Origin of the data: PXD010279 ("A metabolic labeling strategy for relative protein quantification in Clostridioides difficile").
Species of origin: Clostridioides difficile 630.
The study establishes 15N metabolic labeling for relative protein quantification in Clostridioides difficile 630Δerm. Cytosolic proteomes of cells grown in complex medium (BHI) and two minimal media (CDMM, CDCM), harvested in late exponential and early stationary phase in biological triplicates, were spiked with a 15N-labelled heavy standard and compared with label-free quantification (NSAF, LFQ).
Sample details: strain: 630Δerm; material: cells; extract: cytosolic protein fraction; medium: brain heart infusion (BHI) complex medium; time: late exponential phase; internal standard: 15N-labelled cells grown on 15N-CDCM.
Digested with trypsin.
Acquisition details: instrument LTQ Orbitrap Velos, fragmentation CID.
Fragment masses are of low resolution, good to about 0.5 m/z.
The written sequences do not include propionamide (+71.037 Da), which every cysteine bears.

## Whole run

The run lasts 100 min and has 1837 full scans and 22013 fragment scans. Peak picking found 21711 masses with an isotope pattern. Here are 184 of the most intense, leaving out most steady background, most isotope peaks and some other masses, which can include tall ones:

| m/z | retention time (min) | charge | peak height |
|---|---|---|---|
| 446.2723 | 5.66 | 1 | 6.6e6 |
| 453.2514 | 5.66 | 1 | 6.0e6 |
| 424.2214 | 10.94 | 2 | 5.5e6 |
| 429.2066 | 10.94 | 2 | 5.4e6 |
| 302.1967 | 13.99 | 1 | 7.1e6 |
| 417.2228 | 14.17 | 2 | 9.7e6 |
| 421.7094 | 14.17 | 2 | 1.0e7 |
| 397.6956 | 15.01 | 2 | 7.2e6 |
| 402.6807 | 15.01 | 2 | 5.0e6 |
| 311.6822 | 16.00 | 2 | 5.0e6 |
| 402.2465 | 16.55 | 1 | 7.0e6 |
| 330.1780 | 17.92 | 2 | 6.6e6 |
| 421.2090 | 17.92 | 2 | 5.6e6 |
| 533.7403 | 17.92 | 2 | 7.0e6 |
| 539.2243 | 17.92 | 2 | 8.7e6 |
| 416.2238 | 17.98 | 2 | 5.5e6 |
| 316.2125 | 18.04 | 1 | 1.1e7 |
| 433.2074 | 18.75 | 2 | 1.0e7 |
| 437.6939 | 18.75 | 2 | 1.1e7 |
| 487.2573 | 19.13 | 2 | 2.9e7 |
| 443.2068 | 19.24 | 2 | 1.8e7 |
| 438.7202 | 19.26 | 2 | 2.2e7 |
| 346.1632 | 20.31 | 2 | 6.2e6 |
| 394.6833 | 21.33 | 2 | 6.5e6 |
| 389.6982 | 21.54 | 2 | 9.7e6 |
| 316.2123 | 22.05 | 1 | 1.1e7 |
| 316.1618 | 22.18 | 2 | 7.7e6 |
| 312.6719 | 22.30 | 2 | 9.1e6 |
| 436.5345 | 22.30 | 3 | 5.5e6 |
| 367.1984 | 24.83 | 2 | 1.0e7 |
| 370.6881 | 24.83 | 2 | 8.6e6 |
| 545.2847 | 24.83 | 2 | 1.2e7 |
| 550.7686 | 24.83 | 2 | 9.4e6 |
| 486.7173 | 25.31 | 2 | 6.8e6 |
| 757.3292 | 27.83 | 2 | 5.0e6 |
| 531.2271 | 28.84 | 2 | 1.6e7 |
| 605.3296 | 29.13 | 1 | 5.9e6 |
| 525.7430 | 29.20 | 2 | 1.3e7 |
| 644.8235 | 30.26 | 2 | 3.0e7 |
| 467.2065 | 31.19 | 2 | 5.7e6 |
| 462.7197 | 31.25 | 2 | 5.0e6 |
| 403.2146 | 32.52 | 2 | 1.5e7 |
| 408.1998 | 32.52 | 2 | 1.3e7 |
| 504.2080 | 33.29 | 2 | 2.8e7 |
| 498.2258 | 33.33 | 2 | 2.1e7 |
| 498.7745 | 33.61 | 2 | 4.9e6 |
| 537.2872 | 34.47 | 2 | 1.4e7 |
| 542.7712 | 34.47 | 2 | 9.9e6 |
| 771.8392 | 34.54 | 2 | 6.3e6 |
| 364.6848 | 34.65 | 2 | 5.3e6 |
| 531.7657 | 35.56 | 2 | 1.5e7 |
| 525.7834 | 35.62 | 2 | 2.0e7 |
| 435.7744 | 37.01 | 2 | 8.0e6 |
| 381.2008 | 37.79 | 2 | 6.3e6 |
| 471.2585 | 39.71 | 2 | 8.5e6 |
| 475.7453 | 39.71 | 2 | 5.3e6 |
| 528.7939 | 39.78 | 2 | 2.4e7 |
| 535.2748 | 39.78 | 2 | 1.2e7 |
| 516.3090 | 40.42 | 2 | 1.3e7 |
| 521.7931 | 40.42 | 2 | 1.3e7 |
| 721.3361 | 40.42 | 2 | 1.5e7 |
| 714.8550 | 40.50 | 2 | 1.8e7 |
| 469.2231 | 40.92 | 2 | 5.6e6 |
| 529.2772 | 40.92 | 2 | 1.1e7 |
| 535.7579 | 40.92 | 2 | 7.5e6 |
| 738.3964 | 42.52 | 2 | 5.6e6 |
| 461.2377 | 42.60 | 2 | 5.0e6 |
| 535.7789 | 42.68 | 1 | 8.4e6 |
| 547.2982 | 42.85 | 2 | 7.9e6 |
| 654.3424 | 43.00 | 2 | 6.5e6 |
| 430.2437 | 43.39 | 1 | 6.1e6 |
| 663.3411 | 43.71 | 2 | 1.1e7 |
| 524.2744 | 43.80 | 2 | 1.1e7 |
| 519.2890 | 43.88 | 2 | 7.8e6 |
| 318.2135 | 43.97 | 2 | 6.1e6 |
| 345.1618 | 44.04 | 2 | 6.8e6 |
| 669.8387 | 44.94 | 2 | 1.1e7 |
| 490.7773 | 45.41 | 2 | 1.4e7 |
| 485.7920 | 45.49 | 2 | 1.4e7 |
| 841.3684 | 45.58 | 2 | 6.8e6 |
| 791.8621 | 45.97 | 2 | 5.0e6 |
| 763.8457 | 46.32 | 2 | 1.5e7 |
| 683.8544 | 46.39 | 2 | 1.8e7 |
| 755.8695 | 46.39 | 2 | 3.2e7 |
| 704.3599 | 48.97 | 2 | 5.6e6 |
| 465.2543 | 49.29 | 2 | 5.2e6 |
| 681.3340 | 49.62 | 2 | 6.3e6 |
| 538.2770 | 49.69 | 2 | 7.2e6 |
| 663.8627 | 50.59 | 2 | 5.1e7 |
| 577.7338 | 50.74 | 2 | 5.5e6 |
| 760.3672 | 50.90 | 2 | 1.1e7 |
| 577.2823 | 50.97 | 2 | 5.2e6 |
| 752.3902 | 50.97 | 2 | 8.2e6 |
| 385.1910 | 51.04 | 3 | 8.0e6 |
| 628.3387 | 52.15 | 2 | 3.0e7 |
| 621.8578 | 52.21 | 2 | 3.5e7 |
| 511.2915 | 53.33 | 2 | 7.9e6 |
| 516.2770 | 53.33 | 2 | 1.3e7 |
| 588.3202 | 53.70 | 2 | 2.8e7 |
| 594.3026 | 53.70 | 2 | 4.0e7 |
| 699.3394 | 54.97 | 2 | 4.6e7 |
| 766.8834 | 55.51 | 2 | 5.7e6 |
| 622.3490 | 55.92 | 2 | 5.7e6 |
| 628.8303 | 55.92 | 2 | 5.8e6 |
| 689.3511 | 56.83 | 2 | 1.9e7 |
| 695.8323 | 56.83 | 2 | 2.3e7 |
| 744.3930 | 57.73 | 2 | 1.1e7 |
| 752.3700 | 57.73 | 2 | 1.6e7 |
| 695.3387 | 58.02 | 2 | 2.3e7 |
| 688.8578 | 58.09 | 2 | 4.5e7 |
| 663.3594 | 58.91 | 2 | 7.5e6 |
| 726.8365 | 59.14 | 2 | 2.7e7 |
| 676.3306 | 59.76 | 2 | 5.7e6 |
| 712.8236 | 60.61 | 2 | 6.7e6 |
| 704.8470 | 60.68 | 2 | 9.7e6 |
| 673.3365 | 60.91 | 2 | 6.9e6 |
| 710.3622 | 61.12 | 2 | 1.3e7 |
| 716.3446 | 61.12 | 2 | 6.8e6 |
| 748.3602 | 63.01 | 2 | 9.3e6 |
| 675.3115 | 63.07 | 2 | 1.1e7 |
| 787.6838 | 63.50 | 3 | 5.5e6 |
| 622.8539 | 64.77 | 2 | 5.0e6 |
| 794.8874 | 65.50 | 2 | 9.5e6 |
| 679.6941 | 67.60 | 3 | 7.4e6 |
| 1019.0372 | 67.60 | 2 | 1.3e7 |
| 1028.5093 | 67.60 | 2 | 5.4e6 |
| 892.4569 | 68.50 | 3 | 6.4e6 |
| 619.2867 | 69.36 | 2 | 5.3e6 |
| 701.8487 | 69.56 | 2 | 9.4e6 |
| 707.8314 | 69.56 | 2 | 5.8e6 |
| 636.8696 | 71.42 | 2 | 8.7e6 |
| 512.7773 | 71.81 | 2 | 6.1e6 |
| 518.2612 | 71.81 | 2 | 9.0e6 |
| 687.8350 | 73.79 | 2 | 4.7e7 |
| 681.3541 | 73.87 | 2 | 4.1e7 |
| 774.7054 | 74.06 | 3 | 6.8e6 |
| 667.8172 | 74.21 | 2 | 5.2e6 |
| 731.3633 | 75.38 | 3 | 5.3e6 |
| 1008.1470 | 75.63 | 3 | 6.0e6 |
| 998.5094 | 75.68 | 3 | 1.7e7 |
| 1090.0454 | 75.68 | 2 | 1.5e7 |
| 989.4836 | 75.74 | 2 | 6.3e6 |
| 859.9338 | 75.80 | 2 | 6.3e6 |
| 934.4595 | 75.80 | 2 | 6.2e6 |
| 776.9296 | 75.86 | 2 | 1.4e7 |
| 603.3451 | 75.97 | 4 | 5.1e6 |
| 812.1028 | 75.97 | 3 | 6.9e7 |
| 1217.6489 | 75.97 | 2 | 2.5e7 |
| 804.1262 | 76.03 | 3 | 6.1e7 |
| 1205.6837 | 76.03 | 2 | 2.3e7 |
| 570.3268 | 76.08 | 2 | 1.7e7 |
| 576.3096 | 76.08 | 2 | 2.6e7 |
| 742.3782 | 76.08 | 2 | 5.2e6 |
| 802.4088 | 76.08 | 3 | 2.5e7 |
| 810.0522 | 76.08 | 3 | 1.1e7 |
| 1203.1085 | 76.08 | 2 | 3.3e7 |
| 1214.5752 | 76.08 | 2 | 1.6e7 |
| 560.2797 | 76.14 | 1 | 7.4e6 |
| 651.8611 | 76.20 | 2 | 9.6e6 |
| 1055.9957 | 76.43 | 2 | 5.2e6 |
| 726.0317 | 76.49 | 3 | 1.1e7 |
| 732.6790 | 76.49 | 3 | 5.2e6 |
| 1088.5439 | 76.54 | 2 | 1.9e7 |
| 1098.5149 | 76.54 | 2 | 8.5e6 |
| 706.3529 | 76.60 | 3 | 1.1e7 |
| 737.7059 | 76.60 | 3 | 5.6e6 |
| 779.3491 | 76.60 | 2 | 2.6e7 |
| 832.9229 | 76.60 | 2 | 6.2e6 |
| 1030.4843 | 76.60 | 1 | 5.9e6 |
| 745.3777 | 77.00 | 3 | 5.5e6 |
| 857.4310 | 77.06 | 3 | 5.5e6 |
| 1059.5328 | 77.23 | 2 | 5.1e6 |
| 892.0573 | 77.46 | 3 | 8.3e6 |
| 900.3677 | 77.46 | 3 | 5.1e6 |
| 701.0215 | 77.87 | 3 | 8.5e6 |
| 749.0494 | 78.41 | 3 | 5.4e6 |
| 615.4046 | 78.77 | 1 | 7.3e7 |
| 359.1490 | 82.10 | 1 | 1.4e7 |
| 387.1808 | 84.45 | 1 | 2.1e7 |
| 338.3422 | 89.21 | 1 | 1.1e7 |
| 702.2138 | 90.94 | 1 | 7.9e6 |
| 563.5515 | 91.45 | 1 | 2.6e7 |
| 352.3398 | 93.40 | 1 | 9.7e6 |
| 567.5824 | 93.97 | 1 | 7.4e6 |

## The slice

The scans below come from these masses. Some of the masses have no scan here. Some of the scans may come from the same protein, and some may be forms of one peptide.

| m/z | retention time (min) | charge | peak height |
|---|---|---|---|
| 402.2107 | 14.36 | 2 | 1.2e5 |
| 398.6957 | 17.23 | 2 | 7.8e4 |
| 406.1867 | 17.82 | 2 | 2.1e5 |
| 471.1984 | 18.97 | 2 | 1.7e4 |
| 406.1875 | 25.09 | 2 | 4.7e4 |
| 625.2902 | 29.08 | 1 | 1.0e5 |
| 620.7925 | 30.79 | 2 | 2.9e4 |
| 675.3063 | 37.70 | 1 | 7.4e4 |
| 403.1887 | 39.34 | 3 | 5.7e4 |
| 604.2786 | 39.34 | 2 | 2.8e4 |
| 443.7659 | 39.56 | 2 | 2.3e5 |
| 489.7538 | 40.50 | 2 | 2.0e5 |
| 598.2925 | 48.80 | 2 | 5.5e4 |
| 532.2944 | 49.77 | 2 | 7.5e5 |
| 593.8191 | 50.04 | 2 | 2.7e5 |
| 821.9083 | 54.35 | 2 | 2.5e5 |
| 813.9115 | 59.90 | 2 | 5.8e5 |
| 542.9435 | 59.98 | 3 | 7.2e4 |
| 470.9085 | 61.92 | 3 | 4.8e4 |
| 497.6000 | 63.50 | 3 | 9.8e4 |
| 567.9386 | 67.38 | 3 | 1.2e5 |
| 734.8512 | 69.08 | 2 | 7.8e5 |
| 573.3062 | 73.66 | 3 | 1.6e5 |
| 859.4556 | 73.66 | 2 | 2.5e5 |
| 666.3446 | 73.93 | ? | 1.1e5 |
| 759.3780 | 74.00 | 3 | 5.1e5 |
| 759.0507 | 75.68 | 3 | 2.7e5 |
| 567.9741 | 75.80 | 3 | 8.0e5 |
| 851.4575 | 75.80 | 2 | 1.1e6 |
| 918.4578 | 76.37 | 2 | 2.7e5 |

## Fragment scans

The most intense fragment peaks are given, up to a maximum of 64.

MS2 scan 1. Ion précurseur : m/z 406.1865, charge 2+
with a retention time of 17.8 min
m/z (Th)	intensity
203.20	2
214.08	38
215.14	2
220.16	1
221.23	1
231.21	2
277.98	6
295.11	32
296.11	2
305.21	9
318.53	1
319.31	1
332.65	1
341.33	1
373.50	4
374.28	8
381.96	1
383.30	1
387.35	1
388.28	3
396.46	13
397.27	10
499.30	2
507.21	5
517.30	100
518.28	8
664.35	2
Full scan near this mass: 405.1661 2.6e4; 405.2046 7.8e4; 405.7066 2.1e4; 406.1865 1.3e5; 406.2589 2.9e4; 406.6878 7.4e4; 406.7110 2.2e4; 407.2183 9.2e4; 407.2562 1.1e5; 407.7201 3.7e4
Peak labels: 305.21 = y3+ +TGK, 517.30 = y5+ +PD, 295.11 = b2+ +FM[+15.9949], 507.21 = b4+ +PD, 374.28 = b3-H2O+, 518.28 = y5+ isotope
First choice: FM[+15.9949]PDTGK
Confidence in the match: 98%
Other contenders: -
Protein: Pyruvate carboxylase (pycA, Q18CA4)

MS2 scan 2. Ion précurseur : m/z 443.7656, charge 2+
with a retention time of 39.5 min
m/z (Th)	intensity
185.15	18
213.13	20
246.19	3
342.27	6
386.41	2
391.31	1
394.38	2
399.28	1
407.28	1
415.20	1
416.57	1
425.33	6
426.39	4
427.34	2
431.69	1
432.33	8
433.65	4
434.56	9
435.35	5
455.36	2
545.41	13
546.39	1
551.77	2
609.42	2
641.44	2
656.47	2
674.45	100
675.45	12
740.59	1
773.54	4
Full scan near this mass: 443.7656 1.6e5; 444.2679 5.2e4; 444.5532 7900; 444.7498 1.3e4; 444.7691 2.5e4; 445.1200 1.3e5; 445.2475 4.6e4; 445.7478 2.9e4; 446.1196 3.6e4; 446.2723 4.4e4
Peak labels: 246.19 = y2+ +VK, 432.33 = y4+ +GE, 545.41 = y5+ +I, 674.45 = y6+ +E, 773.54 = y7+ +V, 213.13 = b2+ +LV, 342.27 = b3+ +E, 455.36 = b4+ +I, 641.44 = b6+ +GE, 185.15 = a2+, 434.56 = p-H2O++, 546.39 = y5+ isotope, 675.45 = y6+ isotope
First choice: LVEIGEVK
Confidence in the match: 99%
Other contenders: -
Protein: Pyruvate carboxylase (pycA, Q18CA4)

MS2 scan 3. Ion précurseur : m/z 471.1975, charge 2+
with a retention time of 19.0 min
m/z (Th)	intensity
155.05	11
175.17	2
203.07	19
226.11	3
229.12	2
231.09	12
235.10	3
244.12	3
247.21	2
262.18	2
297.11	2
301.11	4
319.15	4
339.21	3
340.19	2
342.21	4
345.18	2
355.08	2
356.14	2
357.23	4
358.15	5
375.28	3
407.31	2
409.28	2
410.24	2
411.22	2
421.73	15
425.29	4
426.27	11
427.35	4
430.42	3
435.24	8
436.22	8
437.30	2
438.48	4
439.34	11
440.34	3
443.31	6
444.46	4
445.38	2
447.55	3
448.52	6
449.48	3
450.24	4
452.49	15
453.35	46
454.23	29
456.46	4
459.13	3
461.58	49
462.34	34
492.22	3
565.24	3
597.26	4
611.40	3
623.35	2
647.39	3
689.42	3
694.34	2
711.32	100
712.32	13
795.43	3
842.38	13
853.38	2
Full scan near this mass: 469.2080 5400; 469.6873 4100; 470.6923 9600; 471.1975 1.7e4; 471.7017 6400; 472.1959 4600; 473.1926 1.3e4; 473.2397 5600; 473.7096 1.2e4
Peak labels: 262.18 = y2+ +DK, 319.15 = y3+ +G, 450.24 = y4+ +M, 597.26 = y5+ +M[+15.9949], 711.32 = y6+ +N, 842.38 = y7+ +M, 421.73 = y7++, 231.09 = b2+ +VM, 345.18 = b3+ +N, 492.22 = b4+ +M[+15.9949], 623.35 = b5+ +M, 795.43 = b7+ +GD, 244.12 = y2-H2O+, 203.07 = a2+, 712.32 = y6+ isotope
First choice: VMNM[+15.9949]MGDK
Confidence in the match: 95%
Other contenders: VMNMM[+15.9949]GDK, probability 5%
Protein: Pyruvate carboxylase (pycA, Q18CA4)

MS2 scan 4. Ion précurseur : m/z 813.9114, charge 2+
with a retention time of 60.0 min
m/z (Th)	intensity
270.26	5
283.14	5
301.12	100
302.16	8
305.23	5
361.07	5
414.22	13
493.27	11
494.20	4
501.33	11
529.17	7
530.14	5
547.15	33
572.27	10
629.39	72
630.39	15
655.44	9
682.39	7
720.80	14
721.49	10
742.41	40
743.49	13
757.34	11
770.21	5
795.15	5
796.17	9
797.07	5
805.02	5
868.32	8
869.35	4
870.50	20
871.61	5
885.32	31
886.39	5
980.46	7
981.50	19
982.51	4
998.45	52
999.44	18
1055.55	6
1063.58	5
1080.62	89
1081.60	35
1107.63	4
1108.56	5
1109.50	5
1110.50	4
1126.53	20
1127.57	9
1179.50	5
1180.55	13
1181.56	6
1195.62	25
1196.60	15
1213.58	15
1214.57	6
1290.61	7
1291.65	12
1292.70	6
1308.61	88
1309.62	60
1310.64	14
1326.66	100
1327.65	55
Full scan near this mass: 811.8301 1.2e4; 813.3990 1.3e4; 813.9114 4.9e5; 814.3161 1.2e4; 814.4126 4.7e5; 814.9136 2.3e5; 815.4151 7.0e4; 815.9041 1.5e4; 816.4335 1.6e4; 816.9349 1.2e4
Peak labels: 301.12 = y3+ +PGK, 414.22 = y4+ +I, 501.33 = y5+ +S, 572.27 = y6+ +A, 629.39 = y7+ +G, 742.41 = y8+ +I, 870.50 = y9+ +Q, 1080.62 = y11+ +PL, 1195.62 = y12+ +D, 655.44 = y13++ +N, 720.80 = y14++ +M, 547.15 = b5+, 757.34 = b7+ +PL, 885.32 = b8+ +Q, 998.45 = b9+ +I, 1055.55 = b10+ +G, 1126.53 = b11+ +A, 1213.58 = b12+ +S, 1326.66 = b13+ +I, 283.14 = y3-H2O+, 1063.58 = y11-NH3+, 1291.65 = y13-H2O+, 529.17 = b5-H2O+, 868.32 = b8-NH3+, 980.46 = b9-H2O+, 981.50 = b9-NH3+, 1108.56 = b11-H2O+, 1308.61 = b13-H2O+, 805.02 = p-H2O++, 630.39 = y7+ isotope, 743.49 = y8+ isotope, 869.35 = b8-NH3+ isotope, 871.61 = y9+ isotope, 886.39 = b8+ isotope, 982.51 = b9-NH3+ isotope, 999.44 = b9+ isotope, 1081.60 = y11+ isotope, 1127.57 = b11+ isotope, 1196.60 = y12+ isotope, 1214.57 = b12+ isotope, 1327.65 = b13+ isotope
First choice: ADMNDPLQIGASIPGK
Confidence in the match: 99%
Other contenders: -
Protein: Pyruvate carboxylase (pycA, Q18CA4)

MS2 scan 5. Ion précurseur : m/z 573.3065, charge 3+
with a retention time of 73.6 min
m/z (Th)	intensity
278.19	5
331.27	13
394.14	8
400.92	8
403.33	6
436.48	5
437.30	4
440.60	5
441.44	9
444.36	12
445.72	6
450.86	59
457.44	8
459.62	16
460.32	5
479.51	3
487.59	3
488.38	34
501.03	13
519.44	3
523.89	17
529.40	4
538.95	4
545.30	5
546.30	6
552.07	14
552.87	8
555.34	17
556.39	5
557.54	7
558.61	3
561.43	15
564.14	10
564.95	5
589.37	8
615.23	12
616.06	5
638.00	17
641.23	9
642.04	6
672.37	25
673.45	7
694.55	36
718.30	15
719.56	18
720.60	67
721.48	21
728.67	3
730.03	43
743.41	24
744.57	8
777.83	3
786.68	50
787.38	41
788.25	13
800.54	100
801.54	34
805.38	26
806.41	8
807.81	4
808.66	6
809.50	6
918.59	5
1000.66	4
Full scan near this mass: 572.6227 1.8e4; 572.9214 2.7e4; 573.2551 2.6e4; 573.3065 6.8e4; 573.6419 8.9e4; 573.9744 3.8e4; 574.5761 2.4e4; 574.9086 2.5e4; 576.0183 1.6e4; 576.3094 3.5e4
Peak labels: 331.27 = y3+ +AIK, 444.36 = y4+ +I, 557.54 = y5+ +I, 672.37 = y6+ +D, 743.41 = y7+ +A, 800.54 = y8+ +G, 400.92 = y8++, 457.44 = y9++ +L, 1000.66 = y10+ +S, 501.03 = y10++, 589.37 = b5+, 718.30 = b6+ +E, 805.38 = b7+ +S, 459.62 = b8++ +L, 488.38 = b9++ +G, 523.89 = b10++ +A, 638.00 = b12++ +DI, 694.55 = b13++ +I, 730.03 = b14++ +A, 786.68 = b15++ +I, 787.38 = b7-H2O+, 450.86 = b8-H2O++, 558.61 = y5+ isotope, 673.45 = y6+ isotope, 744.57 = y7+ isotope, 788.25 = b7-H2O+ isotope, 801.54 = y8+ isotope, 806.41 = b7+ isotope
First choice: M[+15.9949]AQELESLGADIIAIK
Confidence in the match: 99%
Other contenders: -
Protein: Pyruvate carboxylase (pycA, Q18CA4)

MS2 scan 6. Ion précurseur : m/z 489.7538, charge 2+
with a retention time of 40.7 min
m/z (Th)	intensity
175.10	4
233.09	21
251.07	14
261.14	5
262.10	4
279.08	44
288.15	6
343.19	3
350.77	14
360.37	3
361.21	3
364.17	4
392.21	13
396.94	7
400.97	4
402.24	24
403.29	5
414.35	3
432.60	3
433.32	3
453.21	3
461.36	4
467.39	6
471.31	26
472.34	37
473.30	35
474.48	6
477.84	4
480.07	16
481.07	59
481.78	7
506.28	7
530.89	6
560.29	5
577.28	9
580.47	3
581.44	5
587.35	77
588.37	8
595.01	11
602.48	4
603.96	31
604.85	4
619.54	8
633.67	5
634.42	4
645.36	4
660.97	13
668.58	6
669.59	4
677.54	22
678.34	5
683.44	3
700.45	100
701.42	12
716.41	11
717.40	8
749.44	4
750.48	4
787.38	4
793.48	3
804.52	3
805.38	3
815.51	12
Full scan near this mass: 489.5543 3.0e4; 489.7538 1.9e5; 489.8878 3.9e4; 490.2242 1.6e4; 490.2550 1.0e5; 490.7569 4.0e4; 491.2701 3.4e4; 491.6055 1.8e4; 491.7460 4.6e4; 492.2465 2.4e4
Peak labels: 175.10 = y1+ +R, 288.15 = y2+ +I, 402.24 = y3+ +N, 473.30 = y4+ +A, 587.35 = y5+ +N, 700.45 = y6+ +I, 350.77 = y6++, 815.51 = y7+ +D, 279.08 = b2+ +YD, 392.21 = b3+ +I, 506.28 = b4+ +N, 577.28 = b5+ +A, 804.52 = b7+ +NI, 683.44 = y6-NH3+, 261.14 = b2-H2O+, 560.29 = b5-NH3+, 787.38 = b7-NH3+, 251.07 = a2+, 364.17 = a3+, 481.07 = p-H2O++, 403.29 = y3+ isotope, 474.48 = y4+ isotope, 588.37 = y5+ isotope, 701.42 = y6+ isotope
First choice: YDINANIR
Confidence in the match: 99%
Other contenders: -
Protein: Pyruvate carboxylase (pycA, Q18CA4)

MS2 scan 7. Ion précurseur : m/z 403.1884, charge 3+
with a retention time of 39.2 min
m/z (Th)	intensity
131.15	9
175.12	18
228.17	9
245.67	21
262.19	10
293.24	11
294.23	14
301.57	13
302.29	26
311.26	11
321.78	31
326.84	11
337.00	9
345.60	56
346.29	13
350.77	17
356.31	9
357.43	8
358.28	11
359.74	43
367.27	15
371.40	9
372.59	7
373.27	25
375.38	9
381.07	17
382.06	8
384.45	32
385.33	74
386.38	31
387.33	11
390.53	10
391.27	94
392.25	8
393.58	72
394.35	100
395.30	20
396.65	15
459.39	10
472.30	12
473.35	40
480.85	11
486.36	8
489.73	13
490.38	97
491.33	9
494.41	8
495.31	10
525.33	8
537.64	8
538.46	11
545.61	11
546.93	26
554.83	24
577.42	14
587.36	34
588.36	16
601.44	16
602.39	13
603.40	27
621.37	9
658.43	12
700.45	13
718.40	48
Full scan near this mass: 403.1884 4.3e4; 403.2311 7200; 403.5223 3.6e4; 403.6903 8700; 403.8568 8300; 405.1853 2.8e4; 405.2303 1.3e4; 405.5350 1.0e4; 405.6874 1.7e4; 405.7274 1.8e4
Peak labels: 262.19 = y2+ +DK, 391.27 = y3+ +E, 490.38 = y4+ +V, 621.37 = y5+ +M, 311.26 = y5++, 554.83 = y9++, 228.17 = b2+ +VK, 472.30 = b4+ +ED, 587.36 = b5+ +D, 294.23 = b5++, 718.40 = b6+ +M, 359.74 = b6++, 373.27 = y3-H2O+, 392.25 = y3+ isotope, 491.33 = y4+ isotope, 588.36 = b5+ isotope
First choice: VKEDDMVEDK
Confidence in the match: 99%
Other contenders: -
Protein: Pyruvate carboxylase (pycA, Q18CA4)

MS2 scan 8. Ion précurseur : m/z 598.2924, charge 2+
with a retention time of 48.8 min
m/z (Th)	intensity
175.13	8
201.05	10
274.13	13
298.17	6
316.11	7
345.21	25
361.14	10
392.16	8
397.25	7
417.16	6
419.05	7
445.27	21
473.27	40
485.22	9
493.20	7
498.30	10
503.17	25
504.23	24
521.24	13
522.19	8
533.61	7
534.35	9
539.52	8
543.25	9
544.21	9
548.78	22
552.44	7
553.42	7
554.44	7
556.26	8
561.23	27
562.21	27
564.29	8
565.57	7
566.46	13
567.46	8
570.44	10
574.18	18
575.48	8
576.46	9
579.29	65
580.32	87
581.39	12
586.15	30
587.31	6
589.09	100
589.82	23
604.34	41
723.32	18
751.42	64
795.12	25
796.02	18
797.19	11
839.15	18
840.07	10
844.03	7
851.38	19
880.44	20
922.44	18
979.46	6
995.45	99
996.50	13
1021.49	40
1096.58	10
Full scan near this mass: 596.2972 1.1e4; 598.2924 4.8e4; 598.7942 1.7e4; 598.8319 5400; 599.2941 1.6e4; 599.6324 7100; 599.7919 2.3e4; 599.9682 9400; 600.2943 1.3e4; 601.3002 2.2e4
Peak labels: 175.13 = y1+ +R, 274.13 = y2+ +V, 345.21 = y3+ +A, 473.27 = y4+ +Q, 604.34 = y5+ +M, 751.42 = y6+ +F, 880.44 = y7+ +E, 995.45 = y8+ +D, 498.30 = y8++, 1096.58 = y9+ +T, 548.78 = y9++, 201.05 = b2+ +VT, 316.11 = b3+ +D, 445.27 = b4+ +E, 723.32 = b6+ +FM, 851.38 = b7+ +Q, 922.44 = b8+ +A, 1021.49 = b9+ +V, 298.17 = b3-H2O+, 574.18 = b5-H2O+, 417.16 = a4+, 564.29 = a5+, 589.09 = p-H2O++, 996.50 = y8+ isotope
First choice: VTDEFMQAVR
Confidence in the match: 99%
Other contenders: -
Protein: Vitamin B12-dependent ribonucleotide reductase (CD630_12610, Q18BC3)

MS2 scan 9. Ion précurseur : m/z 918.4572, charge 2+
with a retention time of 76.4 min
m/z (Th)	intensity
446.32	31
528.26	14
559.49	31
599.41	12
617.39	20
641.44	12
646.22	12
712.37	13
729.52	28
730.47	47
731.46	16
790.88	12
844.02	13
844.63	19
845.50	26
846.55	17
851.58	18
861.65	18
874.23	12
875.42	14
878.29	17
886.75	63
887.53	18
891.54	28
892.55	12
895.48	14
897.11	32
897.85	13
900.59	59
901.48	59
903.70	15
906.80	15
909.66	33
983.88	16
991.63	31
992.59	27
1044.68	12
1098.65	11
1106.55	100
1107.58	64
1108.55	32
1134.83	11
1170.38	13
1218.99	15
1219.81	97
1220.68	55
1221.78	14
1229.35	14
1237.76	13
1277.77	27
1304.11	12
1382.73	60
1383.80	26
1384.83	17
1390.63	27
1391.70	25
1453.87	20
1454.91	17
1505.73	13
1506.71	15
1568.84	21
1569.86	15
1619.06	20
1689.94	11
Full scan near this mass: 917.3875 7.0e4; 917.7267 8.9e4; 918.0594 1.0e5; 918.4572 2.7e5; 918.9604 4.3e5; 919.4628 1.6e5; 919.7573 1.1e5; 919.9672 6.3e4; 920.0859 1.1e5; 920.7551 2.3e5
Peak labels: 446.32 = y4+, 559.49 = y5+ +I, 729.52 = y7+ +GI, 844.63 = y8+ +D, 991.63 = y9+ +M[+15.9949], 1106.55 = y10+ +D, 1219.81 = y11+ +L, 1382.73 = y12+ +Y, 1453.87 = y13+ +A, 1568.84 = y14+ +D, 617.39 = b6+, 730.47 = b7+ +L, 845.50 = b8+ +D, 1277.77 = b12+, 1390.63 = b13+ +I, 1505.73 = b14+ +D, 1689.94 = b16+ +LA, 599.41 = b6-H2O+, 712.37 = b7-H2O+, 909.66 = p-H2O++, 731.46 = b7+ isotope, 846.55 = b8+ isotope, 1220.68 = y11+ isotope, 1383.80 = y12+ isotope, 1391.70 = b13+ isotope, 1454.91 = y13+ isotope, 1506.71 = b14+ isotope, 1569.86 = y14+ isotope
First choice: GPIDAYLDM[+15.9949]DGIIDLAK
Confidence in the match: 99%
Other contenders: -
Protein: Pyruvate carboxylase (pycA, Q18CA4)

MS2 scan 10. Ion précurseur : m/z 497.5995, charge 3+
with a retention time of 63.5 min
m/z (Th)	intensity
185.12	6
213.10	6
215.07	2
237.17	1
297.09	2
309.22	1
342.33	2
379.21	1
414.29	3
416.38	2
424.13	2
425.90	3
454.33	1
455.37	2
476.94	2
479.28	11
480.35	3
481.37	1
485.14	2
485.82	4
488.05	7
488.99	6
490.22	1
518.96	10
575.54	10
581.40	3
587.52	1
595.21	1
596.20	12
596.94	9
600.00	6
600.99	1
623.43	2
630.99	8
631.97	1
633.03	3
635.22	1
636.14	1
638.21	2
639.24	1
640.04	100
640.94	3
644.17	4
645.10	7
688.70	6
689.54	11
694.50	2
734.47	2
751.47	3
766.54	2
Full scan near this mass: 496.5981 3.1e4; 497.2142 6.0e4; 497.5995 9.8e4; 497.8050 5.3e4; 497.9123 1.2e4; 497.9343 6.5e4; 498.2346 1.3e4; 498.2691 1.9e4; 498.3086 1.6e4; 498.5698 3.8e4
Peak labels: 751.47 = y6+, 518.96 = y9++ +GEV, 575.54 = y10++ +I, 640.04 = y11++ +E, 689.54 = y12++ +V, 213.10 = b2+ +LV, 342.33 = b3+ +E, 630.99 = y11-H2O++, 185.12 = a2+
First choice: LVEIGEVKEN[+0.9840]GFR
Confidence in the match: 95%
Other contenders: -
Protein: Pyruvate carboxylase (pycA, Q18CA4)

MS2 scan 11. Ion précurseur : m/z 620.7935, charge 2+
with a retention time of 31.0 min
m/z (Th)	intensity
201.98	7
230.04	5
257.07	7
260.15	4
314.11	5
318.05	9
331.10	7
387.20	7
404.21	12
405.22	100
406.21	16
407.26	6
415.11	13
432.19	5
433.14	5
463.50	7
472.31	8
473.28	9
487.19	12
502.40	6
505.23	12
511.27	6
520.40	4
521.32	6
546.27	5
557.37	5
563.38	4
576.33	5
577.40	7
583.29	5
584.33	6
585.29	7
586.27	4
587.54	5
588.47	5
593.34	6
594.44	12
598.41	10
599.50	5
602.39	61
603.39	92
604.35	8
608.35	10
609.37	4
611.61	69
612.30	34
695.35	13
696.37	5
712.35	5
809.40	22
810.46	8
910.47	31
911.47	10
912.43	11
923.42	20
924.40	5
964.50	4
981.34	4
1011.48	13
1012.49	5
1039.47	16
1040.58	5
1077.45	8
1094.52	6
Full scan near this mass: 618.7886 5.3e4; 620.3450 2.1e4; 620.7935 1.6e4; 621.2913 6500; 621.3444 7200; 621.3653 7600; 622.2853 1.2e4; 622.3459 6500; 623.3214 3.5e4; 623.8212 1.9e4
Peak labels: 260.15 = y2+ +IK, 407.26 = y3+ +F, 521.32 = y4+ +N, 608.35 = y5+ +S, 695.35 = y6+ +S, 809.40 = y7+ +N, 405.22 = y7++, 910.47 = y8+ +T, 1039.47 = y9+ +E, 520.40 = y9++, 577.40 = y10++ +N, 201.98 = b2+ +SN, 331.10 = b3+ +E, 432.19 = b4+ +T, 546.27 = b5+ +N, 981.34 = b9+, 1094.52 = b10+ +I, 314.11 = b3-NH3+, 415.11 = b4-NH3+, 1077.45 = b10-NH3+, 404.21 = a4+, 611.61 = p-H2O++, 609.37 = y5+ isotope, 696.37 = y6+ isotope, 810.46 = y7+ isotope, 911.47 = y8+ isotope, 1040.58 = y9+ isotope
First choice: SNETNSSNFIK
Confidence in the match: 99%
Other contenders: -
Protein: Glutamine--tRNA ligase (glnS, Q188C8)

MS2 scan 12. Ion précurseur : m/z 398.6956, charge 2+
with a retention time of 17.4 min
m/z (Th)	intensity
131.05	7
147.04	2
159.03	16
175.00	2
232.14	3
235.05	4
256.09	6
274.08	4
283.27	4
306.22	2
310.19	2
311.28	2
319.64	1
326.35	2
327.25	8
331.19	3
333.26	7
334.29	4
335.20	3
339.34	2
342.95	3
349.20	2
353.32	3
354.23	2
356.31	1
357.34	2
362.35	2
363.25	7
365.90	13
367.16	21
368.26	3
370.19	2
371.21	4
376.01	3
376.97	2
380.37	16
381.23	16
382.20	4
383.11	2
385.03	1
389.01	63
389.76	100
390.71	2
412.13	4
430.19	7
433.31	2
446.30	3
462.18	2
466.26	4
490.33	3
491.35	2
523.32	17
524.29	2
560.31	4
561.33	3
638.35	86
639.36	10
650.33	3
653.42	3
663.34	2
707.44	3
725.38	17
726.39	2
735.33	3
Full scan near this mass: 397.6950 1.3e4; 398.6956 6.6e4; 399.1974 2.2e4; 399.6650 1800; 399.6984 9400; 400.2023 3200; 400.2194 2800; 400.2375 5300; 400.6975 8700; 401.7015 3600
Peak labels: 310.19 = y2+ +YK, 367.16 = y3+ +G, 466.26 = y4+ +V, 523.32 = y5+ +G, 638.35 = y6+ +N[+0.9840], 725.38 = y7+ +S, 159.03 = b2+ +AS, 274.08 = b3+ +N[+0.9840], 331.19 = b4+ +G, 430.19 = b5+ +V, 650.33 = b7+ +GY, 256.09 = b3-H2O+, 412.13 = b5-H2O+, 131.05 = a2+, 389.76 = p-H2O++, 368.26 = y3+ isotope, 524.29 = y5+ isotope, 639.36 = y6+ isotope, 726.39 = y7+ isotope
First choice: ASN[+0.9840]GVGYK
Confidence in the match: 99%
Other contenders: -
Protein: Pyruvate carboxylase (pycA, Q18CA4)

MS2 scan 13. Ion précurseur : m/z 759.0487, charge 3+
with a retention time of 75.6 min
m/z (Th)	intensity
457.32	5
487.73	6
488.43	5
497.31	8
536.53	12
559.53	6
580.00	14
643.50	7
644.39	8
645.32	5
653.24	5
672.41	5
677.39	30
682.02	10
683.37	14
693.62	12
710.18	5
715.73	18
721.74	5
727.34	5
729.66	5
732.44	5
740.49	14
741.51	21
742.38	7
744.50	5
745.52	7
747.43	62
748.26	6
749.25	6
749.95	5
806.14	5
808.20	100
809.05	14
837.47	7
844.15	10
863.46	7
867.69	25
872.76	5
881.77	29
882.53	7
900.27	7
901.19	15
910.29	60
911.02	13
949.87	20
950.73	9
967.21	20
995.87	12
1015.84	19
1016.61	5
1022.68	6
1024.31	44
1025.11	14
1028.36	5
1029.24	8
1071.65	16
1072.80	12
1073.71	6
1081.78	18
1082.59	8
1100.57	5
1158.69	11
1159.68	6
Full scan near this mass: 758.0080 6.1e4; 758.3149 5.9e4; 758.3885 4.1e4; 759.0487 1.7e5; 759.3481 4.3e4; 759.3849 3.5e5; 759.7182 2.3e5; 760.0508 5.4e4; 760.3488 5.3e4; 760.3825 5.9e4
Peak labels: 837.47 = y7+, 1071.65 = y9+ +PH, 536.53 = y9++, 1158.69 = y10+ +S, 580.00 = y10++, 693.62 = y12++ +NI, 808.20 = y15++ +TGA, 881.77 = y16++ +F, 910.29 = y17++ +G, 967.21 = y18++ +N, 995.87 = y19++ +G, 1024.31 = y20++ +G, 683.37 = y20+++, 1081.78 = y21++ +D, 457.32 = b5+, 901.19 = y17-H2O++, 1015.84 = b20++ or y20-NH3++, 1072.80 = y9+ isotope, 1159.68 = y10+ isotope
First choice: LDGGNGFTGANISPHYDSLLVK
Confidence in the match: 99%
Other contenders: -
Protein: Pyruvate carboxylase (pycA, Q18CA4)

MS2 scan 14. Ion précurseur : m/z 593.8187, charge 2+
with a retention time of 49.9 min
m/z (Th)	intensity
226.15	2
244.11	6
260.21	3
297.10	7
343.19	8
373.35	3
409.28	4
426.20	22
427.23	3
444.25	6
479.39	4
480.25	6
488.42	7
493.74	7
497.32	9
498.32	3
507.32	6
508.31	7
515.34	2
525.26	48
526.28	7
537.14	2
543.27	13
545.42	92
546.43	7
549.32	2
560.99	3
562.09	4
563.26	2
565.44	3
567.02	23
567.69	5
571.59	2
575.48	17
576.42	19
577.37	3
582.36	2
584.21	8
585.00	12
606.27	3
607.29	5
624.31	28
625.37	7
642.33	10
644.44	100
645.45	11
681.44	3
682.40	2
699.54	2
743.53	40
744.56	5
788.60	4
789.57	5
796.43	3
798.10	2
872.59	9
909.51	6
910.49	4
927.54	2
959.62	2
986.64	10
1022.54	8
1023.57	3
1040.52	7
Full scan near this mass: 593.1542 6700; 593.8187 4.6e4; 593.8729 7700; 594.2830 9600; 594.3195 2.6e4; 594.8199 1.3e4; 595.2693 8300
Peak labels: 260.21 = y2+ +IK, 373.35 = y3+ +I, 488.42 = y4+ +D, 545.42 = y5+ +G, 644.44 = y6+ +V, 743.53 = y7+ +V, 872.59 = y8+ +E, 986.64 = y9+ +N, 444.25 = b4+, 543.27 = b5+ +V, 642.33 = b6+ +V, 699.54 = b7+ +G, 927.54 = b9+ +DI, 1040.52 = b10+ +I, 297.10 = b3-H2O+, 426.20 = b4-H2O+, 525.26 = b5-H2O+, 624.31 = b6-H2O+, 681.44 = b7-H2O+, 796.43 = b8-H2O+, 909.51 = b9-H2O+, 1022.54 = b10-H2O+, 515.34 = a5+, 585.00 = p-H2O++, 546.43 = y5+ isotope, 645.45 = y6+ isotope, 744.56 = y7+ isotope
First choice: EANEVVGDIIK
Confidence in the match: 99%
Other contenders: -
Protein: Pyruvate carboxylase (pycA, Q18CA4)

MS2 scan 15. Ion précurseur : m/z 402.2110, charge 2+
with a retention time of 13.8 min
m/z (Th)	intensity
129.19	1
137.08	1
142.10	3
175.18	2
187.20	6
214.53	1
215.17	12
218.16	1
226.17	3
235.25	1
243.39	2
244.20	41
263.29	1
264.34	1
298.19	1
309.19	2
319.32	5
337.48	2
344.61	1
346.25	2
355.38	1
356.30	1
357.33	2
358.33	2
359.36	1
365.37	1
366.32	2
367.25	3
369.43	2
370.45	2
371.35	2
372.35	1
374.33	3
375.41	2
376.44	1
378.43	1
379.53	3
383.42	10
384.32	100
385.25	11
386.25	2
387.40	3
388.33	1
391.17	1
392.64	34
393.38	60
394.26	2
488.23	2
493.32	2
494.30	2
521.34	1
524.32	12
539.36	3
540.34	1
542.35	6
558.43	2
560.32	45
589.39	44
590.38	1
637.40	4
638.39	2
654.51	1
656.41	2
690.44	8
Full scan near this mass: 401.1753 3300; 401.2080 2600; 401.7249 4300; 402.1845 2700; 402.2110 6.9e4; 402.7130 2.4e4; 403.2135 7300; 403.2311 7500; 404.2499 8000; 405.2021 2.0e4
Peak labels: 244.20 = y2+ +PK, 589.39 = y5+ +TED, 690.44 = y6+ +T, 215.17 = b2+ +IT, 560.32 = b5+ +TED, 226.17 = y2-H2O+, 542.35 = b5-H2O+, 187.20 = a2+, 393.38 = p-H2O++, 590.38 = y5+ isotope
First choice: ITTEDPK
Confidence in the match: 99%
Other contenders: -
Protein: Pyruvate carboxylase (pycA, Q18CA4)

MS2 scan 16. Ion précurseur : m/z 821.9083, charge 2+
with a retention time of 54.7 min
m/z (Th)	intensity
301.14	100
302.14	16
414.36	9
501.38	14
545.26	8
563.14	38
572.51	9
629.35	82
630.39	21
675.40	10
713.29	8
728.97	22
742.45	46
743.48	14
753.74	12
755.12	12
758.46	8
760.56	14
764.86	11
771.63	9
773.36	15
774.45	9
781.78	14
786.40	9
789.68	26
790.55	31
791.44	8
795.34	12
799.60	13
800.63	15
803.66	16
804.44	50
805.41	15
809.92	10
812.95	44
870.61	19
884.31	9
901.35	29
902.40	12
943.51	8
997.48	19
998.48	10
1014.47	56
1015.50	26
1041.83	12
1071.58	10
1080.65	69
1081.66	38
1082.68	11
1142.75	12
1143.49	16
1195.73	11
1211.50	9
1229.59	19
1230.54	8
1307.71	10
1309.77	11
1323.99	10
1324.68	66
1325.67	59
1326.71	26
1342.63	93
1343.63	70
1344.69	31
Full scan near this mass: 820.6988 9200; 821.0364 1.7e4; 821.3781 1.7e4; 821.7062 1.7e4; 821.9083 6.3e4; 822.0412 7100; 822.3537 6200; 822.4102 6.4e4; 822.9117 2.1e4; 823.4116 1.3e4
Against scan 4, the neutral mass is about 15.99 Da heavier. Shared peaks include scan 4's y3+, y4+, y5+, y7+, y8+, y9+, y11+ and y12+. Moved by the same mass: that scan's b5+ to 563.14, b7+ to 773.36, b8+ to 901.35, b9+ to 1014.47, b10+ to 1071.58.
Peak labels: 301.14 = y3+ +PGK, 414.36 = y4+ +I, 501.38 = y5+ +S, 629.35 = y7+ +GA, 742.45 = y8+ +I, 870.61 = y9+ +Q, 1080.65 = y11+ +PL, 1195.73 = y12+ +D, 1309.77 = y13+ +N, 728.97 = y14++ +M[+15.9949], 786.40 = y15++ +D, 563.14 = b5+, 773.36 = b7+ +PL, 901.35 = b8+ +Q, 1014.47 = b9+ +I, 1071.58 = b10+ +G, 1229.59 = b12+ +AS, 1342.63 = b13+ +I, 545.26 = b5-H2O+, 884.31 = b8-NH3+, 997.48 = b9-NH3+, 1211.50 = b12-H2O+, 1324.68 = b13-H2O+, 812.95 = p-H2O++, 630.39 = y7+ isotope, 743.48 = y8+ isotope, 774.45 = b7+ isotope, 902.40 = b8+ isotope, 998.48 = b9-NH3+ isotope, 1015.50 = b9+ isotope, 1081.66 = y11+ isotope, 1230.54 = b12+ isotope, 1325.67 = b13-H2O+ isotope, 1343.63 = b13+ isotope
First choice: ADM[+15.9949]NDPLQIGASIPGK
Confidence in the match: 99%
Other contenders: -
Protein: Pyruvate carboxylase (pycA, Q18CA4)

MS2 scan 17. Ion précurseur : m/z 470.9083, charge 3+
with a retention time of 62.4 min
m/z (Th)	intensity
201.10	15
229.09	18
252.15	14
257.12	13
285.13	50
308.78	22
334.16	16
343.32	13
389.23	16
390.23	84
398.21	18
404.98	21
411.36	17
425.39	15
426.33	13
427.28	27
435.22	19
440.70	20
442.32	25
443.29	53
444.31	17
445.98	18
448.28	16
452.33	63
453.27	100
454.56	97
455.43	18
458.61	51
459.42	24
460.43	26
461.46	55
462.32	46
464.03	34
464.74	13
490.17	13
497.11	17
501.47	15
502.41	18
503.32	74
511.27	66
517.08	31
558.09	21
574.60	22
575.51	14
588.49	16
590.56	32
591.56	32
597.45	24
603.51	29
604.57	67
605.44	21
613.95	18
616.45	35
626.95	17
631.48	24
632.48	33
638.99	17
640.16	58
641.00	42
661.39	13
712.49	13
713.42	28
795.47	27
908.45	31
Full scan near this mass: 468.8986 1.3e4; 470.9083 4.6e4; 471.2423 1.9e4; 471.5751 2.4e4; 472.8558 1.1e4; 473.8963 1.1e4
Peak labels: 390.23 = y4+, 503.32 = y5+ +I, 616.45 = y6+ +L, 308.78 = y6++, 795.47 = b7+, 908.45 = b8+ +L, 511.27 = b9++ +I, 604.57 = b11++ +GE, 389.23 = b7-H2O++, 502.41 = b9-H2O++, 398.21 = b7++ or b4-H2O+
First choice: TKADESYLIGEGK
Confidence in the match: 98%
Other contenders: -
Protein: Pyruvate carboxylase (pycA, Q18CA4)

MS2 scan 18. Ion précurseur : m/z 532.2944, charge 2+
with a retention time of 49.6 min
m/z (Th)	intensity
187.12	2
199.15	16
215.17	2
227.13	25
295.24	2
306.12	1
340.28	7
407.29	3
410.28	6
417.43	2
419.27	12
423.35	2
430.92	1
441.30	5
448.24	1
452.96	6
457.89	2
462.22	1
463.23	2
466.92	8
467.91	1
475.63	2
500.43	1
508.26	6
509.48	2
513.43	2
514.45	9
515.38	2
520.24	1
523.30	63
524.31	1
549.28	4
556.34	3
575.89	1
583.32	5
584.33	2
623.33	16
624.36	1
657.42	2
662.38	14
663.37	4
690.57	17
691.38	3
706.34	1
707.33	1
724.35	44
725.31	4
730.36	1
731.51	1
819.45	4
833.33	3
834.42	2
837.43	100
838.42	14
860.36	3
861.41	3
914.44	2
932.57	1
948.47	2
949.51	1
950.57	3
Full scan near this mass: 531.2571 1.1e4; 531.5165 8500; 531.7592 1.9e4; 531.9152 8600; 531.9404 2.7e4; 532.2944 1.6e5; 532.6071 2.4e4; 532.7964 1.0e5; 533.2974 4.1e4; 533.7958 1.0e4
Peak labels: 407.29 = y3+ +TMR, 508.26 = y4+ +T, 623.33 = y5+ +D, 724.35 = y6+ +T, 837.43 = y7+ +L, 419.27 = y7++, 950.57 = y8+ +L, 227.13 = b2+ +LL, 340.28 = b3+ +L, 441.30 = b4+ +T, 556.34 = b5+ +D, 819.45 = y7-H2O+, 410.28 = y7-H2O++, 466.92 = y8-H2O++, 199.15 = a2+, 523.30 = p-H2O++, 624.36 = y5+ isotope, 725.31 = y6+ isotope, 838.42 = y7+ isotope
First choice: LLLTDTTMR
Confidence in the match: 99%
Other contenders: -
Protein: Pyruvate carboxylase (pycA, Q18CA4)

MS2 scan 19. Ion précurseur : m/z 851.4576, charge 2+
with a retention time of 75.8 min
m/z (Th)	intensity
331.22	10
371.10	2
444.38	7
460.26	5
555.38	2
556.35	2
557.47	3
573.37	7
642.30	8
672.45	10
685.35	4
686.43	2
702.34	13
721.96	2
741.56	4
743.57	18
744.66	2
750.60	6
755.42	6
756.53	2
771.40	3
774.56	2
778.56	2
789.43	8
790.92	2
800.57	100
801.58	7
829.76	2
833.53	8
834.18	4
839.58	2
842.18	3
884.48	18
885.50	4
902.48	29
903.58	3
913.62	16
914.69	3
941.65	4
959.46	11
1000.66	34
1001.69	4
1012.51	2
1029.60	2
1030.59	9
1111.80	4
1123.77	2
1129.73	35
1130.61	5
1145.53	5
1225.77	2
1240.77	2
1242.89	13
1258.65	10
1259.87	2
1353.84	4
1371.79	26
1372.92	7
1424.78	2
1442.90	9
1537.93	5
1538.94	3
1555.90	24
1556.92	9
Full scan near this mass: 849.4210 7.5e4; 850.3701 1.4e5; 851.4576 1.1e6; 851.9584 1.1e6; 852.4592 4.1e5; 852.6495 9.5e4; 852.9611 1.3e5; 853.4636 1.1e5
Relative to scan 5, this peptide measures about 16.00 Da lighter. Recurring here: that scan's y4+, y5+, y6+, y7+, y8+ and y10+. Shifted by that mass: that scan's b5+ to 573.37, b6+ to 702.34, b7+ to 789.43.
Peak labels: 444.38 = y4+, 557.47 = y5+ +I, 672.45 = y6+ +D, 743.57 = y7+ +A, 800.57 = y8+ +G, 913.62 = y9+ +L, 1000.66 = y10+ +S, 1129.73 = y11+ +E, 1242.89 = y12+ +L, 750.60 = y14++ +QE, 460.26 = b4+, 573.37 = b5+ +L, 702.34 = b6+ +E, 789.43 = b7+ +S, 902.48 = b8+ +L, 959.46 = b9+ +G, 1030.59 = b10+ +A, 1145.53 = b11+ +D, 1258.65 = b12+ +I, 1442.90 = b14+ +IA, 1555.90 = b15+ +I, 1111.80 = y11-H2O+, 1225.77 = y12-NH3+, 741.56 = y14-H2O++, 555.38 = b5-H2O+, 556.35 = b5-NH3+, 685.35 = b6-NH3+, 771.40 = b7-H2O+, 884.48 = b8-H2O+, 941.65 = b9-H2O+, 1012.51 = b10-H2O+, 1240.77 = b12-H2O+, 1424.78 = b14-H2O+, 1537.93 = b15-H2O+, 331.22 = b3+ or y3+, 1371.79 = y13+ or b13+, 686.43 = b6-NH3+ isotope, 744.66 = y7+ isotope, 801.58 = y8+ isotope, 903.58 = b8+ isotope, 914.69 = y9+ isotope, 1001.69 = y10+ isotope, 1130.61 = y11+ isotope, 1556.92 = b15+ isotope
First choice: MAQELESLGADIIAIK
Confidence in the match: 99%
Other contenders: -
Protein: Pyruvate carboxylase (pycA, Q18CA4)

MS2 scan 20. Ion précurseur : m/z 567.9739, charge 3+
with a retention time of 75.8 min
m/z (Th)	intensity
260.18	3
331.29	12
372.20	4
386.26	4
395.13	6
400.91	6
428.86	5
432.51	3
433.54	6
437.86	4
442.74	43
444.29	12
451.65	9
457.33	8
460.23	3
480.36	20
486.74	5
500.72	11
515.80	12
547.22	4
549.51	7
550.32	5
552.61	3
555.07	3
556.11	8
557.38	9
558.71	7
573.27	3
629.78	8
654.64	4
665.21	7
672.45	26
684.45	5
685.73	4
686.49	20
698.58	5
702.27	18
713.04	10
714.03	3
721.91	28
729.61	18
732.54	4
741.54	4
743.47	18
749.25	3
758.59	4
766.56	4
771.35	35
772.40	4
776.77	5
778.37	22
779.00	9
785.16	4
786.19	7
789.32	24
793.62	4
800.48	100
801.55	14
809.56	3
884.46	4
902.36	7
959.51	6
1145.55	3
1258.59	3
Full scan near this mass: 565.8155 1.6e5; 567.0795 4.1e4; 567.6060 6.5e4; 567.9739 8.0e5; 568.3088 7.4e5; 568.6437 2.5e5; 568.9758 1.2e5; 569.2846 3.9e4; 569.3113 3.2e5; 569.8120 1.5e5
Same neutral mass as scan 19, in a different charge state and at about the same time. Shared peaks include scan 19's b9+, b11+, b12+, y4+, y5+, y6+, y7+ and y8+.
Peak labels: 260.18 = y2+ +IK, 331.29 = y3+ +A, 444.29 = y4+ +I, 557.38 = y5+ +I, 672.45 = y6+ +D, 743.47 = y7+ +A, 372.20 = y7++, 800.48 = y8+ +G, 400.91 = y8++, 457.33 = y9++ +L, 500.72 = y10++ +S, 460.23 = b4+, 573.27 = b5+ +L, 702.27 = b6+ +E, 789.32 = b7+ +S, 902.36 = b8+ +L, 451.65 = b8++, 959.51 = b9+ +G, 480.36 = b9++, 515.80 = b10++ +A, 1145.55 = b11+ +D, 1258.59 = b12+ +I, 629.78 = b12++, 721.91 = b14++ +IA, 778.37 = b15++ +I, 771.35 = b7-H2O+, 442.74 = b8-H2O++, 713.04 = b14-H2O++, 686.49 = y13++ or b13++, 801.55 = y8+ isotope
First choice: MAQELESLGADIIAIK
Confidence in the match: 99%
Other contenders: -
Protein: Pyruvate carboxylase (pycA, Q18CA4)

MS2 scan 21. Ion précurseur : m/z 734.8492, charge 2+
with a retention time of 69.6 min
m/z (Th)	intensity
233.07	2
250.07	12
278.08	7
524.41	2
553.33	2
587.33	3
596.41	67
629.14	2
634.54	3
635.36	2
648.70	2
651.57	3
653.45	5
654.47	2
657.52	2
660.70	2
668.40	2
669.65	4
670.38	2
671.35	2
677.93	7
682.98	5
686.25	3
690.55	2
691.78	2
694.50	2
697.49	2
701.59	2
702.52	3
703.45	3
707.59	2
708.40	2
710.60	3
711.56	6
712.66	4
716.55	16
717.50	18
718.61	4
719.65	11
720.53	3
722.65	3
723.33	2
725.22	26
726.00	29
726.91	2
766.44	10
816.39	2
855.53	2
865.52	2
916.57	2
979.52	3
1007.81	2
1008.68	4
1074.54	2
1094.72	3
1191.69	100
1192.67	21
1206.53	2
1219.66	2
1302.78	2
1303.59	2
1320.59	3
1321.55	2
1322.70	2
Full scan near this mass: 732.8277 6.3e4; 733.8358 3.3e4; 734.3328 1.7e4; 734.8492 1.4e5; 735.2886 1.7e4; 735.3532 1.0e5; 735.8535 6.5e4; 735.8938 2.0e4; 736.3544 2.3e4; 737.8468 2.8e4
Peak labels: 524.41 = y4+, 653.45 = y5+ +E, 766.44 = y6+ +I, 979.52 = y8+ +NV, 1094.72 = y9+ +D, 1191.69 = y10+ +P, 596.41 = y10++, 677.93 = y11++ +Y, 278.08 = b2+ +NY, 703.45 = b6+, 1074.54 = b9+ +IEE, 1322.70 = b11+ +FT, 587.33 = b5-NH3+, 686.25 = b6-NH3+, 250.07 = a2+, 726.00 = p-H2O++, 654.47 = y5+ isotope, 1192.67 = y10+ isotope
First choice: NYPDNVIEEFTK
Confidence in the match: 99%
Other contenders: -
Protein: Pyruvate carboxylase (pycA, Q18CA4)

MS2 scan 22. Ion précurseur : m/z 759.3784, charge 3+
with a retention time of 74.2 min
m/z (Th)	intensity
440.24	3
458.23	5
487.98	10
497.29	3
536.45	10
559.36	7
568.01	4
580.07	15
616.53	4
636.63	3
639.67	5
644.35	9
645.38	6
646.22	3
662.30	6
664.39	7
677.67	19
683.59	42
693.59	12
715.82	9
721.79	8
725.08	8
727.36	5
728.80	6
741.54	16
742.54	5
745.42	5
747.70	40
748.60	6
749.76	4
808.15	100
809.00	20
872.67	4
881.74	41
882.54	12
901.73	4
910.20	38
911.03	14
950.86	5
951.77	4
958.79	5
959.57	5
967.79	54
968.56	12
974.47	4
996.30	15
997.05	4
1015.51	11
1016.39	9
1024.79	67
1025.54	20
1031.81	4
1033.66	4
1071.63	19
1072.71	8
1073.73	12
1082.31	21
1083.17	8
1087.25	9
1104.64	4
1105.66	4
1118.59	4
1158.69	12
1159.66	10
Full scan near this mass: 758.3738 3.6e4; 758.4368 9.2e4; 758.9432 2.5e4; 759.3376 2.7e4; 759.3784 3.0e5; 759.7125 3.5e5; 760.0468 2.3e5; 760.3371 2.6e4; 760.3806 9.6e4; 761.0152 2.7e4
Compared with scan 13, the neutral mass is about 0.99 Da heavier. The peaks in common include scan 13's y10++, y12++, y15++, y16++, y17++, y19++, y20++ and y20+++.
Peak labels: 559.36 = y5+, 974.47 = y8+ +HYD, 487.98 = y8++, 1071.63 = y9+ +P, 536.45 = y9++, 1158.69 = y10+ +S, 580.07 = y10++, 636.63 = y11++ +I, 693.59 = y12++ +N, 728.80 = y13++ +A, 808.15 = y15++ +TG, 881.74 = y16++ +F, 910.20 = y17++ +G, 967.79 = y18++ +N[+0.9840], 996.30 = y19++ +G, 1024.79 = y20++ +G, 683.59 = y20+++, 1082.31 = y21++ +D, 721.79 = y21+++, 458.23 = b5+, 662.30 = b7+ +GF, 1118.59 = b12+, 440.24 = b5-H2O+, 497.29 = b6-H2O+, 644.35 = b7-H2O+, 1072.71 = y9+ isotope, 1159.66 = y10+ isotope
First choice: LDGGN[+0.9840]GFTGANISPHYDSLLVK
Confidence in the match: 98%
Other contenders: -
Protein: Pyruvate carboxylase (pycA, Q18CA4)

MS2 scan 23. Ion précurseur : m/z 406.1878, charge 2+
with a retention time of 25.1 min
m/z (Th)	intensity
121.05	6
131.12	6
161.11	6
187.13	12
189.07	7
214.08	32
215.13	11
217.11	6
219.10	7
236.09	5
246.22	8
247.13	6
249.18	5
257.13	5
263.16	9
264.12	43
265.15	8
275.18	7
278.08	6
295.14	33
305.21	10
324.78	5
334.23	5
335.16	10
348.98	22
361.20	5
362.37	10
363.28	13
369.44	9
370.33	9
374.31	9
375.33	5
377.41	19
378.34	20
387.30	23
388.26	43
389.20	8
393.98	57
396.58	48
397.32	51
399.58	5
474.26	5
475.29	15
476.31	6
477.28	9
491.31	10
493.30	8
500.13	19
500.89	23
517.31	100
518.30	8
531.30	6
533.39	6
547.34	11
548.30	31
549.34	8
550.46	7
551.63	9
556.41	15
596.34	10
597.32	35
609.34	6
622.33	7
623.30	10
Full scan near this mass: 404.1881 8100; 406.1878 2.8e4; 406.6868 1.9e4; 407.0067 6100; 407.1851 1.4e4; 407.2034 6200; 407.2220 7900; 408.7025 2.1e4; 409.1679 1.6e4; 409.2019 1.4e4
Peak labels: -
First choice: unknown

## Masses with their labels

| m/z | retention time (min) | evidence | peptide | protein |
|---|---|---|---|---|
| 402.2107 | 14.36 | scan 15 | ITTEDPK | pycA |
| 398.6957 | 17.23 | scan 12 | ASN[+0.9840]GVGYK | pycA |
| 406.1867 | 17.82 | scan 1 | FM[+15.9949]PDTGK | pycA |
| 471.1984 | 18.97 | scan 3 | VMNM[+15.9949]MGDK (site uncertain) | pycA |
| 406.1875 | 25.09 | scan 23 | unknown | - |
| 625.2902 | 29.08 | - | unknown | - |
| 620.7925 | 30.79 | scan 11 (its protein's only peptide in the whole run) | SNETNSSNFIK | glnS (rests on one peptide) |
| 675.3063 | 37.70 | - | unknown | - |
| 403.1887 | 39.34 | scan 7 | VKEDDMVEDK | pycA |
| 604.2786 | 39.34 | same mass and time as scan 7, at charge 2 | VKEDDMVEDK | pycA |
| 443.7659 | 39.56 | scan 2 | LVEIGEVK | pycA |
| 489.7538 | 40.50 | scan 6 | YDINANIR | pycA |
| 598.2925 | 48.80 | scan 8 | VTDEFMQAVR | Vitamin B12-dependent ribonucleotide reductase (Q18BC3) |
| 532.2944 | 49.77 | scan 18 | LLLTDTTMR | pycA |
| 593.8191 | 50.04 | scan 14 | EANEVVGDIIK | pycA |
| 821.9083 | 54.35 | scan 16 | ADM[+15.9949]NDPLQIGASIPGK | pycA |
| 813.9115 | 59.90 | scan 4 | ADMNDPLQIGASIPGK | pycA |
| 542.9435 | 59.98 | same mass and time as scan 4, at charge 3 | ADMNDPLQIGASIPGK | pycA |
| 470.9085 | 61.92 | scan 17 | TKADESYLIGEGK | pycA |
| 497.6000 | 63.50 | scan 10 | LVEIGEVKEN[+0.9840]GFR | pycA |
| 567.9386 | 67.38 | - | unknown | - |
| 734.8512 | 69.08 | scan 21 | NYPDNVIEEFTK | pycA |
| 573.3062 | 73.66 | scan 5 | M[+15.9949]AQELESLGADIIAIK | pycA |
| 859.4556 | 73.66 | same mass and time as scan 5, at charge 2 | M[+15.9949]AQELESLGADIIAIK | pycA |
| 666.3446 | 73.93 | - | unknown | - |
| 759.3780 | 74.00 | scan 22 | LDGGN[+0.9840]GFTGANISPHYDSLLVK | pycA |
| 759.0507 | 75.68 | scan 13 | LDGGNGFTGANISPHYDSLLVK | pycA |
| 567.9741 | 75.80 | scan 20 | MAQELESLGADIIAIK | pycA |
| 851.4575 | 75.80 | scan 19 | MAQELESLGADIIAIK | pycA |
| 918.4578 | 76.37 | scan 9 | GPIDAYLDM[+15.9949]DGIIDLAK | pycA |

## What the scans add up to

- Scans 1, 2, 3, 4, 5, 6, 7, 9, 10, 12, 13, 14, 15, 16, 17, 18, 19, 20, 21 and 22: 16 peptides of Pyruvate carboxylase (pycA, Q18CA4). These scans cover residues 46-75, 113-120, 349-355, 358-364, 378-399, 531-539, 613-632, 694-709, 861-871, 963-970, 1027-1039, 1069-1084 and 1127-1136 of its 1143 residues.